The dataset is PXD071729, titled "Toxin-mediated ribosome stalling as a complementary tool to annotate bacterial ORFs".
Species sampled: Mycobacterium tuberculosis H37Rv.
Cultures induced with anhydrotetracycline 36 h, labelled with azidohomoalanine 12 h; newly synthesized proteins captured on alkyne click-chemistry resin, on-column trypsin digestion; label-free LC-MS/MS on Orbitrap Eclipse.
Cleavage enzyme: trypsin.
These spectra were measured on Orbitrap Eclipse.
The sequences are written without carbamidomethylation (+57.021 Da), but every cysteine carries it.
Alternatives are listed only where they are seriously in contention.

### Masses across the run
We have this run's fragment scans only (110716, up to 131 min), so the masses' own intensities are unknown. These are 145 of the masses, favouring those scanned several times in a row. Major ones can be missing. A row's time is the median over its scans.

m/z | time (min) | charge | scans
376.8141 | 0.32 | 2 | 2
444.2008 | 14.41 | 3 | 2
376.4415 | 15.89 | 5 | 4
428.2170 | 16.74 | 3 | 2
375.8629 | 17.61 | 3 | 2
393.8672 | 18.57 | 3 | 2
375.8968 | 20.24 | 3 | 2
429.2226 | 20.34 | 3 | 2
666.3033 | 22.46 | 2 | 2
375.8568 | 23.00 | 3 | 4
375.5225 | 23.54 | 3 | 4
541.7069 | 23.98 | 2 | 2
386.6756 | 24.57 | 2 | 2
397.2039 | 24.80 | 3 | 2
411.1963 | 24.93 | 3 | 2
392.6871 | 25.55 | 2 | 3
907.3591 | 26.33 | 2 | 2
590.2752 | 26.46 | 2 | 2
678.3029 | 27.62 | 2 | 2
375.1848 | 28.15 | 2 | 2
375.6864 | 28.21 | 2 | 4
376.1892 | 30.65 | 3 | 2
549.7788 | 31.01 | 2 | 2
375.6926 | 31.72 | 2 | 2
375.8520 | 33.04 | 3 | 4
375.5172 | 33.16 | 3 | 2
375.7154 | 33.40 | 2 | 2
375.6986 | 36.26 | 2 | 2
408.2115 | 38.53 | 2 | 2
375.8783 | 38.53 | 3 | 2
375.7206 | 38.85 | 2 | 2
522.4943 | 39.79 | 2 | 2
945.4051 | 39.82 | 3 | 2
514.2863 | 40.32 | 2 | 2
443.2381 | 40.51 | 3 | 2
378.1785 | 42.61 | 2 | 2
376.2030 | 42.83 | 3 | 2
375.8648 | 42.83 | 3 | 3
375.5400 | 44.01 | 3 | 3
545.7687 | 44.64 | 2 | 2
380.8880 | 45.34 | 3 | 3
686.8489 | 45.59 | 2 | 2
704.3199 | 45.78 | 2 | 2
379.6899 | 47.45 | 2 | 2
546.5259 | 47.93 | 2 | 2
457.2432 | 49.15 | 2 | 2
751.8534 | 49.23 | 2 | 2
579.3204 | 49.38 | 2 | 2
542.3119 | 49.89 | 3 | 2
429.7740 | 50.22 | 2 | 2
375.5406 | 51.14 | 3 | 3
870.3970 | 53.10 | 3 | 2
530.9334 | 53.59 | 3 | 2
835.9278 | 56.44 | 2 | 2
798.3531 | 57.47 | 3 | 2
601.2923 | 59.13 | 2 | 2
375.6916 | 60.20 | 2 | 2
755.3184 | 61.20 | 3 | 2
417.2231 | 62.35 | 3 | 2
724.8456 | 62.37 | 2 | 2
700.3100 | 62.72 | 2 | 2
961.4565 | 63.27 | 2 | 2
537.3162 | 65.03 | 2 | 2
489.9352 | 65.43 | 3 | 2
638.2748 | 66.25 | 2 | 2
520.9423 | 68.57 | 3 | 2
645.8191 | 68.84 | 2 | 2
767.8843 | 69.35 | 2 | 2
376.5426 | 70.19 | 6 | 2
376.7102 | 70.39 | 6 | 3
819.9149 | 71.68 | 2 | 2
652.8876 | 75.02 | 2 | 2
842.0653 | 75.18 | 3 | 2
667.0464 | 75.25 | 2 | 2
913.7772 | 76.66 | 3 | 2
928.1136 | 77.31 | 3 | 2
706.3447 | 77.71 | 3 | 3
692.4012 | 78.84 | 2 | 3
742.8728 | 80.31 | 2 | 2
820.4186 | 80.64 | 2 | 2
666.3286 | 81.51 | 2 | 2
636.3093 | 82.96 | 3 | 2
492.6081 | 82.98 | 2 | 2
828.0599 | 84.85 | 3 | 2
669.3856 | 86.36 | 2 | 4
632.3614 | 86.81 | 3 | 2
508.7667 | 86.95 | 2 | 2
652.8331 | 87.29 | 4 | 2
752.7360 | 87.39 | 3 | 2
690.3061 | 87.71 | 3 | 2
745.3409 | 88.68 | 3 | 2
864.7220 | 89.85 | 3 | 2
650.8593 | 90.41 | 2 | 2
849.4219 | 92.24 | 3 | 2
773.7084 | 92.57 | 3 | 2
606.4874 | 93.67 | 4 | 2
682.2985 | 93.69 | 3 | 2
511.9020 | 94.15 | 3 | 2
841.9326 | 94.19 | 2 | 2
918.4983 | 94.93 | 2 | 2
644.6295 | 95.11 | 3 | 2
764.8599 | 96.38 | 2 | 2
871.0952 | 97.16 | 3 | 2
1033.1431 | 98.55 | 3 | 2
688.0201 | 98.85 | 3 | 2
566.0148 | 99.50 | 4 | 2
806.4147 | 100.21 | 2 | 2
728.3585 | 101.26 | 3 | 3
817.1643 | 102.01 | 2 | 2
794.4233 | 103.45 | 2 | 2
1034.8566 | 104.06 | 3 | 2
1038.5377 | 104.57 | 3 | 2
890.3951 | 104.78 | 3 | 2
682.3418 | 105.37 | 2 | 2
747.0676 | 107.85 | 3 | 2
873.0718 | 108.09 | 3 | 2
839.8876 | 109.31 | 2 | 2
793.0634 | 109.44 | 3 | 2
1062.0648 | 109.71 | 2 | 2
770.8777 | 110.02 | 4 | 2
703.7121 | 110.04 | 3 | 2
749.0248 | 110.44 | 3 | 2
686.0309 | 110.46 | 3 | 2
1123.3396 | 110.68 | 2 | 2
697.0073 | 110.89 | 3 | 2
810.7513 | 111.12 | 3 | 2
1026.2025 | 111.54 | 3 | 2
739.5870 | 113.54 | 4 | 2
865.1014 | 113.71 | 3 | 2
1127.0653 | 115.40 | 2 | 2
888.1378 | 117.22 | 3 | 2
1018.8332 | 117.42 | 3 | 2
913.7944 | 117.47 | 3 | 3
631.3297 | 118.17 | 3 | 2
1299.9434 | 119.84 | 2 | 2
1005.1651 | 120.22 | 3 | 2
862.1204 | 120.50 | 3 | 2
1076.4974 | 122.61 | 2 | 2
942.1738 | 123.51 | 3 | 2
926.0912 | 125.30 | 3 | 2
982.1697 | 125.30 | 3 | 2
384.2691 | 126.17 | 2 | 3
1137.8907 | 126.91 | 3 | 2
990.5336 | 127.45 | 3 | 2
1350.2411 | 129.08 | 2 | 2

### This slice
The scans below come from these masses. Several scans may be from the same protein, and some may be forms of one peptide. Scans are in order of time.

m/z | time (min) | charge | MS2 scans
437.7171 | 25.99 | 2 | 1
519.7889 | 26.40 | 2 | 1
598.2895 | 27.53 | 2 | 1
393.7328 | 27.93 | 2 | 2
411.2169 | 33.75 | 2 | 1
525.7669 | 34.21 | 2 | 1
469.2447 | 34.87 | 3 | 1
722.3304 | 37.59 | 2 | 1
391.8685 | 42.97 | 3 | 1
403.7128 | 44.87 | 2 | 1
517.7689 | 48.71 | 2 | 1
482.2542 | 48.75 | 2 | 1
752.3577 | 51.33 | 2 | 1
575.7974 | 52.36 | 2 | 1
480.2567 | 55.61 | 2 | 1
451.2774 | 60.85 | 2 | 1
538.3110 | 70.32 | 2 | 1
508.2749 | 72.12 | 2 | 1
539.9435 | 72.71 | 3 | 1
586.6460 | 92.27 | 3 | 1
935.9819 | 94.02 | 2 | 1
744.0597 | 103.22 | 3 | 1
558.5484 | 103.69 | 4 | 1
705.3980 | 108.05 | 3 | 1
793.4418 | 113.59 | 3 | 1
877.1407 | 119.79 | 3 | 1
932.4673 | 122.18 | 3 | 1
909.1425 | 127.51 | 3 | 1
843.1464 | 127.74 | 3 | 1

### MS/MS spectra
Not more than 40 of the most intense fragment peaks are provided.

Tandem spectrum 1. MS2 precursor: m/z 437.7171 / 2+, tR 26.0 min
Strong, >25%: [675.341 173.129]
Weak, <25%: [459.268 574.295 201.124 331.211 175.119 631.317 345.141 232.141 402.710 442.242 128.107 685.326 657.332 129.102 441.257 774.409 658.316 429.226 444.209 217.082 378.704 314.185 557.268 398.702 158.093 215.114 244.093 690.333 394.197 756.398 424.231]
Matched peaks: 175.12 -> y1 +R | 158.09 -> y1-17 | 657.33 -> y6-17
Likeliest peptide: EALEAGER
Match probability: 60%
Protein: Antitoxin ParD1 (parD1, P9WIJ7), if the peptide is right

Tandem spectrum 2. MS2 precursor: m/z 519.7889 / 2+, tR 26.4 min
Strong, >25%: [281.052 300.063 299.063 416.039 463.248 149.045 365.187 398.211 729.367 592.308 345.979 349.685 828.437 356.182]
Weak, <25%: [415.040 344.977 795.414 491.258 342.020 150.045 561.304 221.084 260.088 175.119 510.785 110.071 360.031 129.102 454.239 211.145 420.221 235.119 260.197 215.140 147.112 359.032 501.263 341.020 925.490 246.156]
Matched peaks: 175.12 -> y1 +R | 420.22 -> y4 +SGT | 491.26 -> y5 +A | 592.31 -> y6 +T | 729.37 -> y7 +H | 365.19 -> y7^2 | 828.44 -> y8 +V | 925.49 -> y9 +P | 463.25 -> y9^2 | 211.15 -> b2 +LP | 356.18 -> y7-18^2 | 454.24 -> y9-18^2 | 510.79 -> precursor-18^2 | 110.07 -> imm. H
Likeliest peptide: LPVHTASGTR
Match probability: 99%
Protein: Putative glutamine amidotransferase Rv2859c (Rv2859c, O33341)

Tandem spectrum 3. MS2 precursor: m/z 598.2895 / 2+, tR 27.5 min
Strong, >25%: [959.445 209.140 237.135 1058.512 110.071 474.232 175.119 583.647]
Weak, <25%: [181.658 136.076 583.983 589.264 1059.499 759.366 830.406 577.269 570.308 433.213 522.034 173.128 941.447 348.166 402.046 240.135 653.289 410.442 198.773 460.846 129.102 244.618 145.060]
Matched peaks: 175.12 -> y1 +R | 474.23 -> y4 +SPD | 589.26 -> y5 +D | 759.37 -> y7 +AV | 830.41 -> y8 +A | 959.45 -> y9 +E | 1058.51 -> y10 +V | 237.14 -> b2 +HV | 348.17 -> b3-18 | 209.14 -> a2 | 110.07 -> imm. H
Likeliest peptide: HVEAAVDSPDR
Match probability: 99%
Protein: AAA+ ATPase domain-containing protein (Rv1204c, O05305)

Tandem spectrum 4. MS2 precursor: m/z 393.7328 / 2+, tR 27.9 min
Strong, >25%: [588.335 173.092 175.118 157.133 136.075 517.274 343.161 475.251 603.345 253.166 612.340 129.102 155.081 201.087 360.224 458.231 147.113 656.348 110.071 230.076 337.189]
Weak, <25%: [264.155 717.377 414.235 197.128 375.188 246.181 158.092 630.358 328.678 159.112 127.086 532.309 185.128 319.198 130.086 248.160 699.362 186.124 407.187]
Matched peaks: 175.12 -> y1 +R | 517.27 -> y5 | 337.19 -> y6^2 +R | 612.34 -> b6 | 158.09 -> y1-17 | 656.35 -> y6-17 | 328.68 -> y6-17^2 | 253.17 -> b2-17 | 343.16 -> GLGD internal
Likeliest peptide: LRGLGDR
Match probability: 65%
Protein: Integration host factor (mihF, P71658), if the peptide is right
Probably co-isolated: AEIDNVK/2 at m/z 394.71, with 147.11 -> y1 | 201.09 -> b2 | 246.18 -> y2 | 360.22 -> y3 | 475.25 -> y4 | 588.34 -> y5 | 717.38 -> y6

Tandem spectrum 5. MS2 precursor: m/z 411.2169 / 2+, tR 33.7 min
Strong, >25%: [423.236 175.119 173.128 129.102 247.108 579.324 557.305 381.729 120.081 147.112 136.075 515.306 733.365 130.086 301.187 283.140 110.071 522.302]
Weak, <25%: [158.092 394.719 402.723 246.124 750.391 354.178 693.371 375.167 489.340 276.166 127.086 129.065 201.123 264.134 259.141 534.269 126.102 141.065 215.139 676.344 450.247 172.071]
Matched peaks: 175.12 -> y1 +R | 276.17 -> y2 +T | 423.24 -> y3 +F | 522.30 -> y4 +V | 579.32 -> y5 +G | 693.37 -> y6 +N | 750.39 -> y7 +G | 129.07 -> b2 +AG | 158.09 -> y1-17 | 259.14 -> y2-17 | 676.34 -> y6-17 | 733.37 -> y7-17 | 120.08 -> imm. F
Likeliest peptide: AGNGVFTR
Match probability: 99%
Protein: Putative glutamine amidotransferase Rv2859c (Rv2859c, O33341)

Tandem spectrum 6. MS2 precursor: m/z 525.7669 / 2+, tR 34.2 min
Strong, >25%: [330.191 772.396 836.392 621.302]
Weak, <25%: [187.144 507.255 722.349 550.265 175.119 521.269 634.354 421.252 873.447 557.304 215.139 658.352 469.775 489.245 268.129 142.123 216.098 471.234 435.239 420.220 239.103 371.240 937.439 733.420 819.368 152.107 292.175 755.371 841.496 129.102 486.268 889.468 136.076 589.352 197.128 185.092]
Matched peaks: 175.12 -> y1 +R | 435.24 -> y3 +M(ox)I | 550.27 -> y4 +D | 621.30 -> y5 +A | 722.35 -> y6 +T | 836.39 -> y7 +N | 937.44 -> y8 +T | 215.14 -> b2 +LT | 371.24 -> y3-64 | 486.27 -> y4-64 | 557.30 -> y5-64 | 658.35 -> y6-64 | 772.40 -> y7-64 | 819.37 -> y7-17 | 873.45 -> y8-64 | 197.13 -> b2-18 | 187.14 -> a2
Likeliest peptide: LTNTADM(ox)IR
Match probability: 99%
Protein: Ribonucleoside-diphosphate reductase subunit beta nrdF2 (nrdF2, P9WH71)

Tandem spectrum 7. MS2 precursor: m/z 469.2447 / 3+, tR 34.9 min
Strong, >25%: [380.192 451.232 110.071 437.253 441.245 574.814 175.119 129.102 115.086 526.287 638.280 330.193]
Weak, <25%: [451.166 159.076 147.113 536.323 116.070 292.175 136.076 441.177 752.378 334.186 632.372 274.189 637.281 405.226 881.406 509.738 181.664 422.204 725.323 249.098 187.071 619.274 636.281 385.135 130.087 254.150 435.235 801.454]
Matched peaks: 175.12 -> y1 +R | 632.37 -> y6 | 441.18 -> b4 | 619.27 -> b6-18 | 110.07 -> imm. H
Likeliest peptide: HSTDPVHTATLAR
Match probability: 90%
Protein: Putative 8-amino-7-oxononanoate synthase 2 (bioF2, P9WQ85)

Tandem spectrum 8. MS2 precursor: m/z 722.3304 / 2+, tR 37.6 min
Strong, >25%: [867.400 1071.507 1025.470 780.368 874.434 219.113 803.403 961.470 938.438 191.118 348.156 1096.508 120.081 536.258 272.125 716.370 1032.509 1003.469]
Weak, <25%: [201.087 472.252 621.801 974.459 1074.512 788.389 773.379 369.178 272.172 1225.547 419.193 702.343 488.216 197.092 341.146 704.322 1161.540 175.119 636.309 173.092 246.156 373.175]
Matched peaks: 175.12 -> y1 +R | 636.31 -> y6 | 780.37 -> y8 +GS | 867.40 -> y9 +S | 938.44 -> y10 +A | 1025.47 -> y11 +S | 1096.51 -> y12 +A | 1225.55 -> y13 +E | 219.11 -> b2 +FA | 348.16 -> b3 +E | 419.19 -> b4 +A | 716.37 -> y8-64 | 803.40 -> y9-64 | 961.47 -> y11-64 | 1032.51 -> y12-64 | 488.22 -> b5-18 | 191.12 -> a2 | 272.13 -> AEA internal | 120.08 -> imm. F
Likeliest peptide: FAEASASGSSVM(ox)AGR
Match probability: 99%
Protein: Possible SOJ/para-related protein (Rv3213c, O05853)
Probably co-isolated: EAPAAETATAEEPR/2 at m/z 721.84, with 201.09 -> b2 | 272.17 -> y2 | 369.18 -> b4 | 702.34 -> y6 | 773.38 -> y7 | 874.43 -> y8 | 1003.47 -> y9 | 1074.51 -> y10

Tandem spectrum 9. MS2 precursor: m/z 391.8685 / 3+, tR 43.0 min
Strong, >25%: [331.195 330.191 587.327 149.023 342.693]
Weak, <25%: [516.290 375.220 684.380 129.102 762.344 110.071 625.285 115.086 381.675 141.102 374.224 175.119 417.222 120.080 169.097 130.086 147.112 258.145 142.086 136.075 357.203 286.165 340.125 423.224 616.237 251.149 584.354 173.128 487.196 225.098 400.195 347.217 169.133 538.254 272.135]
Matched peaks: 147.11 -> y1 +K | 423.22 -> y3 +FE | 538.25 -> y4 +D | 625.29 -> y5 +S | 762.34 -> y6 +H | 381.68 -> y6^2 | 129.10 -> y1-18 | 130.09 -> y1-17 | 258.15 -> y2-18 | 115.09 -> a2 | 110.07 -> imm. H | 120.08 -> imm. F
Likeliest peptide: AAGVIHSDFEK
Match probability: 99%
Protein: Ribosome-binding ATPase YchF (ychF, O53459)

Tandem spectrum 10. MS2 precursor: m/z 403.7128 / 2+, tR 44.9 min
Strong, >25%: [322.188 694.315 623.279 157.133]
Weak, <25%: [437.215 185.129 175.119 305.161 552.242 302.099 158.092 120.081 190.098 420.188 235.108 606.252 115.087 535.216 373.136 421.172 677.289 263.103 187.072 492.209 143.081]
Matched peaks: no ion series assigned
Likeliest peptide: no peptide assigned

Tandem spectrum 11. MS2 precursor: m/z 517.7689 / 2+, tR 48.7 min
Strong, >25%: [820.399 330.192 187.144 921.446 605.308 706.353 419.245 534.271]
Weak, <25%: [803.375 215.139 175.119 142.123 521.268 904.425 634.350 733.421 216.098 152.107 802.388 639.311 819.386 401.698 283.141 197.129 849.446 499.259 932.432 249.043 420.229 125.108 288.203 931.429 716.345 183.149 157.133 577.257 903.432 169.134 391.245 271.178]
Compared with scan 6, this peptide measures about 16.00 Da lighter. The peaks in common include scan 6's b2 and y1. Moved by the same mass: scan 6's y3 to 419.25, y4 to 534.27, y5 to 605.31, y6 to 706.35, y7 to 820.40.
Matched peaks: 175.12 -> y1 +R | 288.20 -> y2 +I | 419.25 -> y3 +M | 534.27 -> y4 +D | 605.31 -> y5 +A | 706.35 -> y6 +T | 820.40 -> y7 +N | 921.45 -> y8 +T | 215.14 -> b2 +LT | 271.18 -> y2-17 | 802.39 -> y7-18 | 803.38 -> y7-17 | 401.70 -> y7-18^2 | 903.43 -> y8-18 | 904.43 -> y8-17 | 197.13 -> b2-18 | 187.14 -> a2 | 216.10 -> TN internal
Likeliest peptide: LTNTADMIR
Match probability: 99%
Protein: Ribonucleoside-diphosphate reductase subunit beta nrdF2 (nrdF2, P9WH71)

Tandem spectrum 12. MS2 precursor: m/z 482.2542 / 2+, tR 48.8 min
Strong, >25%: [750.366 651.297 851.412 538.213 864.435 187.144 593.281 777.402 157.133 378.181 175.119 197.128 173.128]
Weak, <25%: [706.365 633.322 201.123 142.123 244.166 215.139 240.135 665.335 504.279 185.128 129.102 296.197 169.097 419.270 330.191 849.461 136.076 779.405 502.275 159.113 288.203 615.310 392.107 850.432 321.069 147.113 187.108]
Matched peaks: 175.12 -> y1 +R | 593.28 -> y4 +NW(kyn)N | 706.37 -> y5 +I | 777.40 -> y6 +A | 864.44 -> y7 +S | 187.11 -> b2 +VS | 169.10 -> b2-18 | 240.14 -> b3-18 | 159.11 -> a2
Likeliest peptide: VSAINW(kyn)NR
Match probability: 85%
Protein: Ribonucleoside-diphosphate reductase subunit beta nrdF2 (nrdF2, P9WH71)

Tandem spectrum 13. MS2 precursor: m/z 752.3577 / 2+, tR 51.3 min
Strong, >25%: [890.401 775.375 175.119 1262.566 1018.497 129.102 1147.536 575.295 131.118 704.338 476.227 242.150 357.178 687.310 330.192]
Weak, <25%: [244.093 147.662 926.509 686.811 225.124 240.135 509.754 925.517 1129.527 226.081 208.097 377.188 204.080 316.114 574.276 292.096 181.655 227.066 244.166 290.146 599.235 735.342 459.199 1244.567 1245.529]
Matched peaks: 175.12 -> y1 +R | 290.15 -> y2 +D | 476.23 -> y3 +W | 575.30 -> y4 +V | 704.34 -> y5 +E | 775.38 -> y6 +A | 890.40 -> y7 +D | 1018.50 -> y8 +K | 509.75 -> y8^2 | 1147.54 -> y9 +E | 574.28 -> y9^2 | 1262.57 -> y10 +D | 242.15 -> b2 +LQ | 357.18 -> b3 +D | 459.20 -> y3-17 | 687.31 -> y5-17 | 1129.53 -> y9-18 | 1244.57 -> y10-18 | 1245.53 -> y10-17 | 686.81 -> y11-18^2 | 225.12 -> b2-17 | 244.09 -> QD internal | 316.11 -> DAE internal
Likeliest peptide: LQDEKDAEVWDR
Match probability: 99%
Protein: Ribonucleoside-diphosphate reductase subunit beta nrdF2 (nrdF2, P9WH71)

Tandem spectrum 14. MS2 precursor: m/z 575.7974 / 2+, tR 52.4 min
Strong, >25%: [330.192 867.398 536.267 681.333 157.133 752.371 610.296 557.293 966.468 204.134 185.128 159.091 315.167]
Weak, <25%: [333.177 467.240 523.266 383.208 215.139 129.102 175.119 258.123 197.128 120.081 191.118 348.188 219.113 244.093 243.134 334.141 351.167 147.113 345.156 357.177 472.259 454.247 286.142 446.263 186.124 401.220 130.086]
Matched peaks: 175.12 -> y1 +R | 523.27 -> y5 | 610.30 -> y6 +S | 681.33 -> y7 +A | 752.37 -> y8 +A | 867.40 -> y9 +D | 966.47 -> y10 +V | 185.13 -> b2 +AL | 157.13 -> a2 | 286.14 -> VDA internal | 357.18 -> VDAA internal
Likeliest peptide: ALVDAASGYAGR
Match probability: 99%
Protein: Putative glutamine amidotransferase Rv2859c (Rv2859c, O33341)

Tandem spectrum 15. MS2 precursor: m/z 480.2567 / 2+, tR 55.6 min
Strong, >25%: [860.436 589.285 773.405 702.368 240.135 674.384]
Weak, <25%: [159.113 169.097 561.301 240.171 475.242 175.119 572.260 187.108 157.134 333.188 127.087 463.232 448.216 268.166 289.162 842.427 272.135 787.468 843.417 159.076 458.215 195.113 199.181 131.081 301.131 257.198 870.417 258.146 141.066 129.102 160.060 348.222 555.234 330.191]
Against scan 12, the neutral mass is about 4.00 Da lighter. Recurring here: scan 12's b2 and y1. Shifted by that mass: that scan's y4 to 589.29, y5 to 702.37, y6 to 773.41, y7 to 860.44.
Matched peaks: 175.12 -> y1 +R | 289.16 -> y2 +N | 475.24 -> y3 +W | 589.29 -> y4 +N | 702.37 -> y5 +I | 773.41 -> y6 +A | 860.44 -> y7 +S | 187.11 -> b2 +VS | 258.15 -> b3 +A | 272.14 -> y2-17 | 458.22 -> y3-17 | 572.26 -> y4-17 | 842.43 -> y7-18 | 843.42 -> y7-17 | 169.10 -> b2-18 | 240.14 -> b3-18 | 159.11 -> a2 | 131.08 -> SA-28 internal | 141.07 -> SA-18 internal | 159.08 -> SA internal | 301.13 -> NW internal
Likeliest peptide: VSAINWNR
Match probability: 99%
Protein: Ribonucleoside-diphosphate reductase subunit beta nrdF2 (nrdF2, P9WH71)

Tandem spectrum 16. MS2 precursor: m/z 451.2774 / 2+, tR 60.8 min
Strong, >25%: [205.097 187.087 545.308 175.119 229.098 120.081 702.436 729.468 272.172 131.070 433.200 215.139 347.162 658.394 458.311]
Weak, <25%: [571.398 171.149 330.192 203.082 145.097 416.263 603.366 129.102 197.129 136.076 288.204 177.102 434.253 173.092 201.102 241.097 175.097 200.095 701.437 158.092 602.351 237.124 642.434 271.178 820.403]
Matched peaks: 175.12 -> y1 +R | 288.20 -> y2 +I | 458.31 -> y4 +AV | 571.40 -> y5 +L | 642.43 -> y6 +A | 729.47 -> y7 +S | 173.09 -> b2 +AT | 158.09 -> y1-17 | 271.18 -> y2-17 | 145.10 -> a2
Likeliest peptide: ATSALAVIR
Match probability: 99%
Protein: Membrane protein (A4S10_03242, A0A066RUH0)

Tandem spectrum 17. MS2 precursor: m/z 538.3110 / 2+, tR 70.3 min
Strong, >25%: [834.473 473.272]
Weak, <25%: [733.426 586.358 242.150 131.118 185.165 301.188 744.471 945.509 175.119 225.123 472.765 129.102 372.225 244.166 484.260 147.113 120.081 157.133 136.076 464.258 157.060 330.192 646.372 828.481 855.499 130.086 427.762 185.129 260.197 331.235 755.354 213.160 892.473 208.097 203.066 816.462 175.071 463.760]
Matched peaks: 147.11 -> y1 +K | 244.17 -> y2 +P | 301.19 -> y3 +G | 372.23 -> y4 +A | 473.27 -> y5 +T | 586.36 -> y6 +L | 733.43 -> y7 +F | 834.47 -> y8 +T | 242.15 -> b2 +LQ | 129.10 -> y1-18 | 130.09 -> y1-17 | 816.46 -> y8-18 | 945.51 -> y9-17 | 472.77 -> y9-18^2 | 225.12 -> b2-17 | 120.08 -> imm. F
Likeliest peptide: LQTFLTAGPK
Match probability: 99%
Protein: Ribosome-binding ATPase YchF (ychF, O53459)

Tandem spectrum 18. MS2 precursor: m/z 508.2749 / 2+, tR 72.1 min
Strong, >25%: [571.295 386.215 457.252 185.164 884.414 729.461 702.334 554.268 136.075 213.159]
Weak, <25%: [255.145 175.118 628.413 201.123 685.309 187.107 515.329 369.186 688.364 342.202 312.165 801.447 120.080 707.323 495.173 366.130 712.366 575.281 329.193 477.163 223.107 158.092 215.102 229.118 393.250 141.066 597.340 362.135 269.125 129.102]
Matched peaks: 175.12 -> y1 +R | 575.28 -> y5 | 688.36 -> y6 +L | 801.45 -> y7 +L | 215.10 -> b2 +DV | 158.09 -> y1-17 | 187.11 -> a2
Likeliest peptide: DVLLDVADR
Match probability: 90%
Protein: Possible SOJ/para-related protein (Rv3213c, O05853)
Probably co-isolated: IVESYDLMNAGGPR/3 at m/z 507.92, with 213.16 -> b2 | 329.19 -> y3 | 342.20 -> b3 | 386.22 -> y4 | 457.25 -> y5 | 571.30 -> y6 | 702.33 -> y7 | 707.32 -> b6

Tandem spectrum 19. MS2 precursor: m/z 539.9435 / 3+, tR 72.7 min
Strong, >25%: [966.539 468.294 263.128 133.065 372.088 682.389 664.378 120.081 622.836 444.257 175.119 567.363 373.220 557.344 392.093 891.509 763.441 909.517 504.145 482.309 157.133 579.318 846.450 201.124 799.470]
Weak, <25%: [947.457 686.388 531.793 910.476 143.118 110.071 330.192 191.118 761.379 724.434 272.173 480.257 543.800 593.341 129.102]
Matched peaks: 175.12 -> y1 +R | 373.22 -> y3 +PT | 444.26 -> y4 +A | 557.34 -> y5 +I | 686.39 -> y6 +E | 799.47 -> y7 +L
Likeliest peptide: AQEIM(ox)TELEIAPTR
Match probability: 90%
Protein: Integration host factor (mihF, P71658)
Probably co-isolated: STGAVALFSAR/2 at m/z 540.30, with 480.26 -> y4 | 593.34 -> y5 | 664.38 -> y6 | 891.51 -> y9

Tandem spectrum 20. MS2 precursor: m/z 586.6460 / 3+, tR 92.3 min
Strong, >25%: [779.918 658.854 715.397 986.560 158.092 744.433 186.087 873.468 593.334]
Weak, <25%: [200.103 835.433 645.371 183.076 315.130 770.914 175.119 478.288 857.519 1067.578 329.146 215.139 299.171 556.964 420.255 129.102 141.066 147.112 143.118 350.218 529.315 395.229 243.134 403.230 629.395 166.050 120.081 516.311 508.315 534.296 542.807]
Matched peaks: 175.12 -> y1 +R | 529.32 -> y4 +PTR | 478.29 -> y8^2 | 542.81 -> y9^2 +E | 593.33 -> y10^2 +T | 658.85 -> y11^2 +M | 715.40 -> y12^2 +I | 779.92 -> y13^2 +E | 200.10 -> b2 +AQ | 329.15 -> b3 +E | 158.09 -> y1-17 | 1067.58 -> y9-17 | 534.30 -> y9-17^2 | 770.91 -> y13-18^2 | 835.43 -> y14-17^2 | 183.08 -> b2-17 | 215.14 -> EI-28 internal | 243.13 -> EI internal
Likeliest peptide: AQEIMTELEIAPTRR
Match probability: 99%
Protein: Integration host factor (mihF, P71658)
Probably co-isolated: NAELVHIFTK/2 at m/z 586.33, with 147.11 -> y1 | 186.09 -> b2 | 315.13 -> b3 | 395.23 -> y3 | 508.32 -> y4 | 645.37 -> y5 | 857.52 -> y7

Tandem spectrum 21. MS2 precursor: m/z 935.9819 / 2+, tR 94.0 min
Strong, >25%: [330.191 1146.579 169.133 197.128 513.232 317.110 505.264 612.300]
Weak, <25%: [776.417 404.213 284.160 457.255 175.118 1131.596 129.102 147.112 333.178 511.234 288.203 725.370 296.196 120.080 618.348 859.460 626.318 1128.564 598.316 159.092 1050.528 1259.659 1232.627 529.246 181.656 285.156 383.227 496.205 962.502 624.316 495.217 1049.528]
Matched peaks: 147.11 -> y1 +K | 333.18 -> y3 +GE | 404.21 -> y4 +A | 505.26 -> y5 +T | 618.35 -> y6 +L | 776.42 -> y8 +GT | 962.50 -> y9 +W | 1049.53 -> y10 +S | 1146.58 -> y11 +P | 1259.66 -> y12 +I | 197.13 -> b2 +VP | 296.20 -> b3 +V | 383.23 -> b4 +S | 612.30 -> b6 +ND | 725.37 -> b7 +I | 129.10 -> y1-18 | 1128.56 -> y11-18 | 169.13 -> a2 | 284.16 -> PVS internal | 317.11 -> SND internal | 513.23 -> PVSND internal | 626.32 -> PVSNDI internal | 159.09 -> imm. W | 1050.53 -> y10 13C
Likeliest peptide: VPVSNDIPSWGTLTAGEK
Match probability: 99%
Protein: Ribonucleoside-diphosphate reductase subunit beta nrdF2 (nrdF2, P9WH71)

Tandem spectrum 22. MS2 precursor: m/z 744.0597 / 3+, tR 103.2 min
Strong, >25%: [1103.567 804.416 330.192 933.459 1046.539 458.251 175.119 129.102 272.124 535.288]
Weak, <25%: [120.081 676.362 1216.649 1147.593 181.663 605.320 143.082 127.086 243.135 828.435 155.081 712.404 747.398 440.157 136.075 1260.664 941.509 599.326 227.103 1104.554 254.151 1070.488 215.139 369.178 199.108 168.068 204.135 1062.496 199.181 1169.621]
Matched peaks: no ion series assigned
Likeliest peptide: no confident match
Seems to contain ions of: AAELGLEGAAFPWR/2 at m/z 744.39, with 143.08 -> b2 | 175.12 -> y1 | 272.12 -> b3 | 458.25 -> y3 | 605.32 -> y4 | 747.40 -> y6 | 804.42 -> y7 | 933.46 -> y8 | 1046.54 -> y9 | 1103.57 -> y10 | 1216.65 -> y11

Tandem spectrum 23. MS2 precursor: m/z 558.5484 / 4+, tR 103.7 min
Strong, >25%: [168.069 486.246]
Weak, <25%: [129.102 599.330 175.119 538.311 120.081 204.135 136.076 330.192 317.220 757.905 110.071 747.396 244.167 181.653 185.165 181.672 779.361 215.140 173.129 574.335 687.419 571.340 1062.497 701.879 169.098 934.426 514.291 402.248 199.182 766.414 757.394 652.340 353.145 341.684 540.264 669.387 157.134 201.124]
Matched peaks: 204.14 -> y2 +GK | 317.22 -> y3 +L | 747.40 -> y7 | 1062.50 -> y10 +DAE | 652.34 -> y12^2 +LK | 701.88 -> y13^2 +V | 486.25 -> b5 | 599.33 -> b6 +L | 129.10 -> y1-18 | 757.39 -> y14-17^2 | 341.68 -> b7-18^2
Likeliest peptide: RGGTNLTQVLKDAESDEVLGK as its M+1 isotope
Match probability: 90%
Protein: Integration host factor (mihF, P71658)

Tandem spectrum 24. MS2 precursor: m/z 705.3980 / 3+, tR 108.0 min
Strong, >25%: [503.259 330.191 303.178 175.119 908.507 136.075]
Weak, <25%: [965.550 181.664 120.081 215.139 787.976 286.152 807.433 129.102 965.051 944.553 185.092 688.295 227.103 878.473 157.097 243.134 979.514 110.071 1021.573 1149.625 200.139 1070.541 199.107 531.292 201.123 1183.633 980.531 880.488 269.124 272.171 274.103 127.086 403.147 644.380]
Matched peaks: 175.12 -> y1 +R | 531.29 -> y4 +EQV | 644.38 -> y5 +L | 807.43 -> y6 +Y | 878.47 -> y7 +A | 979.51 -> y8 +T | 1149.63 -> y10 +GL | 908.51 -> y17^2 | 965.05 -> y18^2 +L | 185.09 -> b2 +SP | 1021.57 -> b11 | 157.10 -> a2 | 136.08 -> imm. Y | 965.55 -> y18^2 13C
Likeliest peptide: SPLGASRPVVGLTAYLEQVR as its M+1 isotope
Match probability: 99%
Protein: Putative glutamine amidotransferase Rv2859c (Rv2859c, O33341)

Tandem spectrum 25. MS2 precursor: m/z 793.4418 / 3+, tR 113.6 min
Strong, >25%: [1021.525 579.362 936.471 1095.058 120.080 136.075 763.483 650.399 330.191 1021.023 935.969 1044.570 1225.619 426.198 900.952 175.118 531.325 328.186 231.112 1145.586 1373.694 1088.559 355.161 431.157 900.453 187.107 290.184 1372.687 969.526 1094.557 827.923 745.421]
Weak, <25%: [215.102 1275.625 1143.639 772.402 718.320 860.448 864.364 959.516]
Matched peaks: 175.12 -> y1 +R | 579.36 -> y5 | 290.18 -> y5^2 | 650.40 -> y6 +A | 763.48 -> y7 +L | 969.53 -> y17^2 | 215.10 -> b2 +DV | 328.19 -> b3 +L | 1275.63 -> b11 | 187.11 -> a2 | 136.08 -> imm. Y
Likeliest peptide: DVLLDVADRYDLQVLAPPIPR
Match probability: 90%
Protein: Possible SOJ/para-related protein (Rv3213c, O05853)

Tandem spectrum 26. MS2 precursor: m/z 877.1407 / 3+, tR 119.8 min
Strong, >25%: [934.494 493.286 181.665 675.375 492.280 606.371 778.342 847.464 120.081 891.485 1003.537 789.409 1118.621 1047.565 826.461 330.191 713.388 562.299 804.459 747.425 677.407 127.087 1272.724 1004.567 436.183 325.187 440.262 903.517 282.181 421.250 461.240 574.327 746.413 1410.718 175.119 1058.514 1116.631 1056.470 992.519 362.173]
Matched peaks: 675.38 -> y7 | 789.41 -> y8 +N | 1003.54 -> y10 +TL | 1116.63 -> y11 +L | 1272.72 -> y13 +GV | 362.17 -> b3 +FDV | 461.24 -> b4 +V | 574.33 -> b5 +I | 120.08 -> imm. F
Likeliest peptide: FDVVIIDCPPSLGVLTLNGLTAADK as its M+1 isotope
Match probability: 90%
Protein: Possible SOJ/para-related protein (Rv3213c, O05853)

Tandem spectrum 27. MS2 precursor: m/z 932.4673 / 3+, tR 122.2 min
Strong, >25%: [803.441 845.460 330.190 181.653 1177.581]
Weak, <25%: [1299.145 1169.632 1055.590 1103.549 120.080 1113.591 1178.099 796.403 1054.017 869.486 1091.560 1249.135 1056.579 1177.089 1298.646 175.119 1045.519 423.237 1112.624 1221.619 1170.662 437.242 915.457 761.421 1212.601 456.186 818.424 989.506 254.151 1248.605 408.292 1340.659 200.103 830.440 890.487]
Matched peaks: 175.12 -> y1 +R | 796.40 -> y14^2 | 989.51 -> y18^2 | 1054.02 -> y19^2 +E | 1103.55 -> y20^2 +V | 1177.09 -> y21^2 +F | 1212.60 -> y22^2 +A | 1298.65 -> y24^2 +TA | 200.10 -> b2 +AQ | 818.42 -> y6-17 | 1045.52 -> y19-17^2 | 120.08 -> imm. F | 1177.58 -> y21^2 13C | 1299.15 -> y24^2 13C
Likeliest peptide: AQTAAFVESALDATLDVADADELFRR
Match probability: 90%
Protein: AAA+ ATPase domain-containing protein (Rv1204c, O05305)

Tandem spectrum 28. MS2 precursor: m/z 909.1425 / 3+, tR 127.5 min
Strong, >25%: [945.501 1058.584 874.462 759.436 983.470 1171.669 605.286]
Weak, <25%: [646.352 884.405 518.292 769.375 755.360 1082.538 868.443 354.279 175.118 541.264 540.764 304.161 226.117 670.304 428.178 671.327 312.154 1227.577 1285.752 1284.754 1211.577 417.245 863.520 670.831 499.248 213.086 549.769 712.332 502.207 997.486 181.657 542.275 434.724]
Matched peaks: 175.12 -> y1 +R | 304.16 -> y2 +E | 417.25 -> y3 +L | 518.29 -> y4 +T | 646.35 -> y5 +Q | 759.44 -> y6 +L | 874.46 -> y7 +D | 945.50 -> y8 +A | 1058.58 -> y9 +L | 1171.67 -> y10 +I | 1284.75 -> y11 +L | 312.15 -> b3 +VDP | 755.36 -> b7 | 884.41 -> b8 +E | 983.47 -> b9 +V | 1082.54 -> b10 +V | 1211.58 -> b11 +E | 213.09 -> DP internal | 226.12 -> PQ internal | 428.18 -> DPQS internal | 541.26 -> PQSDI internal | 670.30 -> PQSDIE internal | 1285.75 -> y11 13C
Likeliest peptide: VDPQSDIEVVETELILADLQTLER
Match probability: 99%
Protein: Ribosome-binding ATPase YchF (ychF, O53459)

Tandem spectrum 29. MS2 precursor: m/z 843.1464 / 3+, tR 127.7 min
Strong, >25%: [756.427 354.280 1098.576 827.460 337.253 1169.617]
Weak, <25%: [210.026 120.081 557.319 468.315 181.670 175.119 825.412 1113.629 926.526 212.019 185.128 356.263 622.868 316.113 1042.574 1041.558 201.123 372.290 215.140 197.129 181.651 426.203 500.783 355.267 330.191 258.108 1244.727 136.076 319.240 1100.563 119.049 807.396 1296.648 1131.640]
Matched peaks: 330.19 -> y6^2 | 756.43 -> y7 +P | 827.46 -> y8 +A | 926.53 -> y9 +V | 1041.56 -> y10 +D | 1098.58 -> y11 +G | 1169.62 -> y12 +A | 1131.64 -> b11 | 1244.73 -> b12 +L | 201.12 -> y2-17 | 1113.63 -> b11-18 | 185.13 -> LA internal | 197.13 -> IT-18 internal | 215.14 -> IT internal | 258.11 -> QE internal | 120.08 -> imm. F
Likeliest peptide: FTVGLAQITSLLLAGDVAPAQELAK as its M+1 isotope
Match probability: 90%
Protein: AAA+ ATPase domain-containing protein (Rv1204c, O05305)

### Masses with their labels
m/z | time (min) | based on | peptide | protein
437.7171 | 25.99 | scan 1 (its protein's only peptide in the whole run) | EALEAGER (uncertain) | parD1, if the peptide is right (rests on one peptide)
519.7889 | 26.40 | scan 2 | LPVHTASGTR | Rv2859c
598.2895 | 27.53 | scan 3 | HVEAAVDSPDR | AAA+ ATPase domain-containing protein (O05305)
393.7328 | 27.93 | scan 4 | LRGLGDR (uncertain) | mihF, if the peptide is right
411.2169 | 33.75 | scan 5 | AGNGVFTR | Rv2859c
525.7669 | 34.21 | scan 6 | LTNTADM(ox)IR | nrdF2
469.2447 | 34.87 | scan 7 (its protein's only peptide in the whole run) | HSTDPVHTATLAR | bioF2 (rests on one peptide)
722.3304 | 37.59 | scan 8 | FAEASASGSSVM(ox)AGR | Possible SOJ/para-related protein (O05853)
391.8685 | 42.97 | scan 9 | AAGVIHSDFEK | ychF
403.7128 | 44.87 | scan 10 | unknown | -
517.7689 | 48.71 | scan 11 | LTNTADMIR | nrdF2
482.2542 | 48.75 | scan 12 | VSAINW(kyn)NR | nrdF2
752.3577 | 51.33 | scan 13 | LQDEKDAEVWDR | nrdF2
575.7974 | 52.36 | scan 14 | ALVDAASGYAGR | Rv2859c
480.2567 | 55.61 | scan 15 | VSAINWNR | nrdF2
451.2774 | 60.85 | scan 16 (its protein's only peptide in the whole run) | ATSALAVIR | Membrane protein (A0A066RUH0) (rests on one peptide)
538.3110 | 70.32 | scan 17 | LQTFLTAGPK | ychF
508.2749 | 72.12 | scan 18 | DVLLDVADR | Possible SOJ/para-related protein (O05853)
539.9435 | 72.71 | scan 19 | AQEIM(ox)TELEIAPTR | mihF
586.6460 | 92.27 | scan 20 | AQEIMTELEIAPTRR | mihF
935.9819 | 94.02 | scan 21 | VPVSNDIPSWGTLTAGEK | nrdF2
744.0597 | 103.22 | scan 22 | unknown | -
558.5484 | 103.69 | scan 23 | RGGTNLTQVLKDAESDEVLGK as its M+1 isotope | mihF
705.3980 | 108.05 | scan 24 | SPLGASRPVVGLTAYLEQVR as its M+1 isotope | Rv2859c
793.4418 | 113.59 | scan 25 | DVLLDVADRYDLQVLAPPIPR | Possible SOJ/para-related protein (O05853)
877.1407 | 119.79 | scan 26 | FDVVIIDCPPSLGVLTLNGLTAADK as its M+1 isotope | Possible SOJ/para-related protein (O05853)
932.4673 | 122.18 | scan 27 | AQTAAFVESALDATLDVADADELFRR | AAA+ ATPase domain-containing protein (O05305)
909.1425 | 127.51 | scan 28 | VDPQSDIEVVETELILADLQTLER | ychF
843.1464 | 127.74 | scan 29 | FTVGLAQITSLLLAGDVAPAQELAK as its M+1 isotope | AAA+ ATPase domain-containing protein (O05305)

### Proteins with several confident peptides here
- Scans 2, 5, 14 and 24: 4 peptides of Putative glutamine amidotransferase Rv2859c (Rv2859c, O33341). These scans cover residues 59-78, 206-223 and 290-301 of its 308 residues.
- Scans 3, 27 and 29: 3 peptides of AAA+ ATPase domain-containing protein (Rv1204c, O05305). These scans cover residues 6-16, 164-189 and 532-556 of its 562 residues.
- Scans 6, 11, 12, 13, 15 and 21: 4 peptides of Ribonucleoside-diphosphate reductase subunit beta nrdF2 (nrdF2, P9WH71). These scans cover residues 11-30, 41-58 and 183-191 of its 324 residues.
- Scans 8, 18, 25 and 26: 4 peptides of Possible SOJ/para-related protein (Rv3213c, O05853). These scans cover residues 120-144, 196-216 and 220-234 of its 266 residues.
- Scans 9, 17 and 28: 3 peptides of Ribosome-binding ATPase YchF (ychF, O53459). These scans cover residues 119-142, 273-282 and 298-308 of its 357 residues.
- Scans 19, 20 and 23: 3 peptides of Integration host factor (mihF, P71658). These scans cover residues 34-54 and 72-86 of its 105 residues. Scan 4 may belong here too.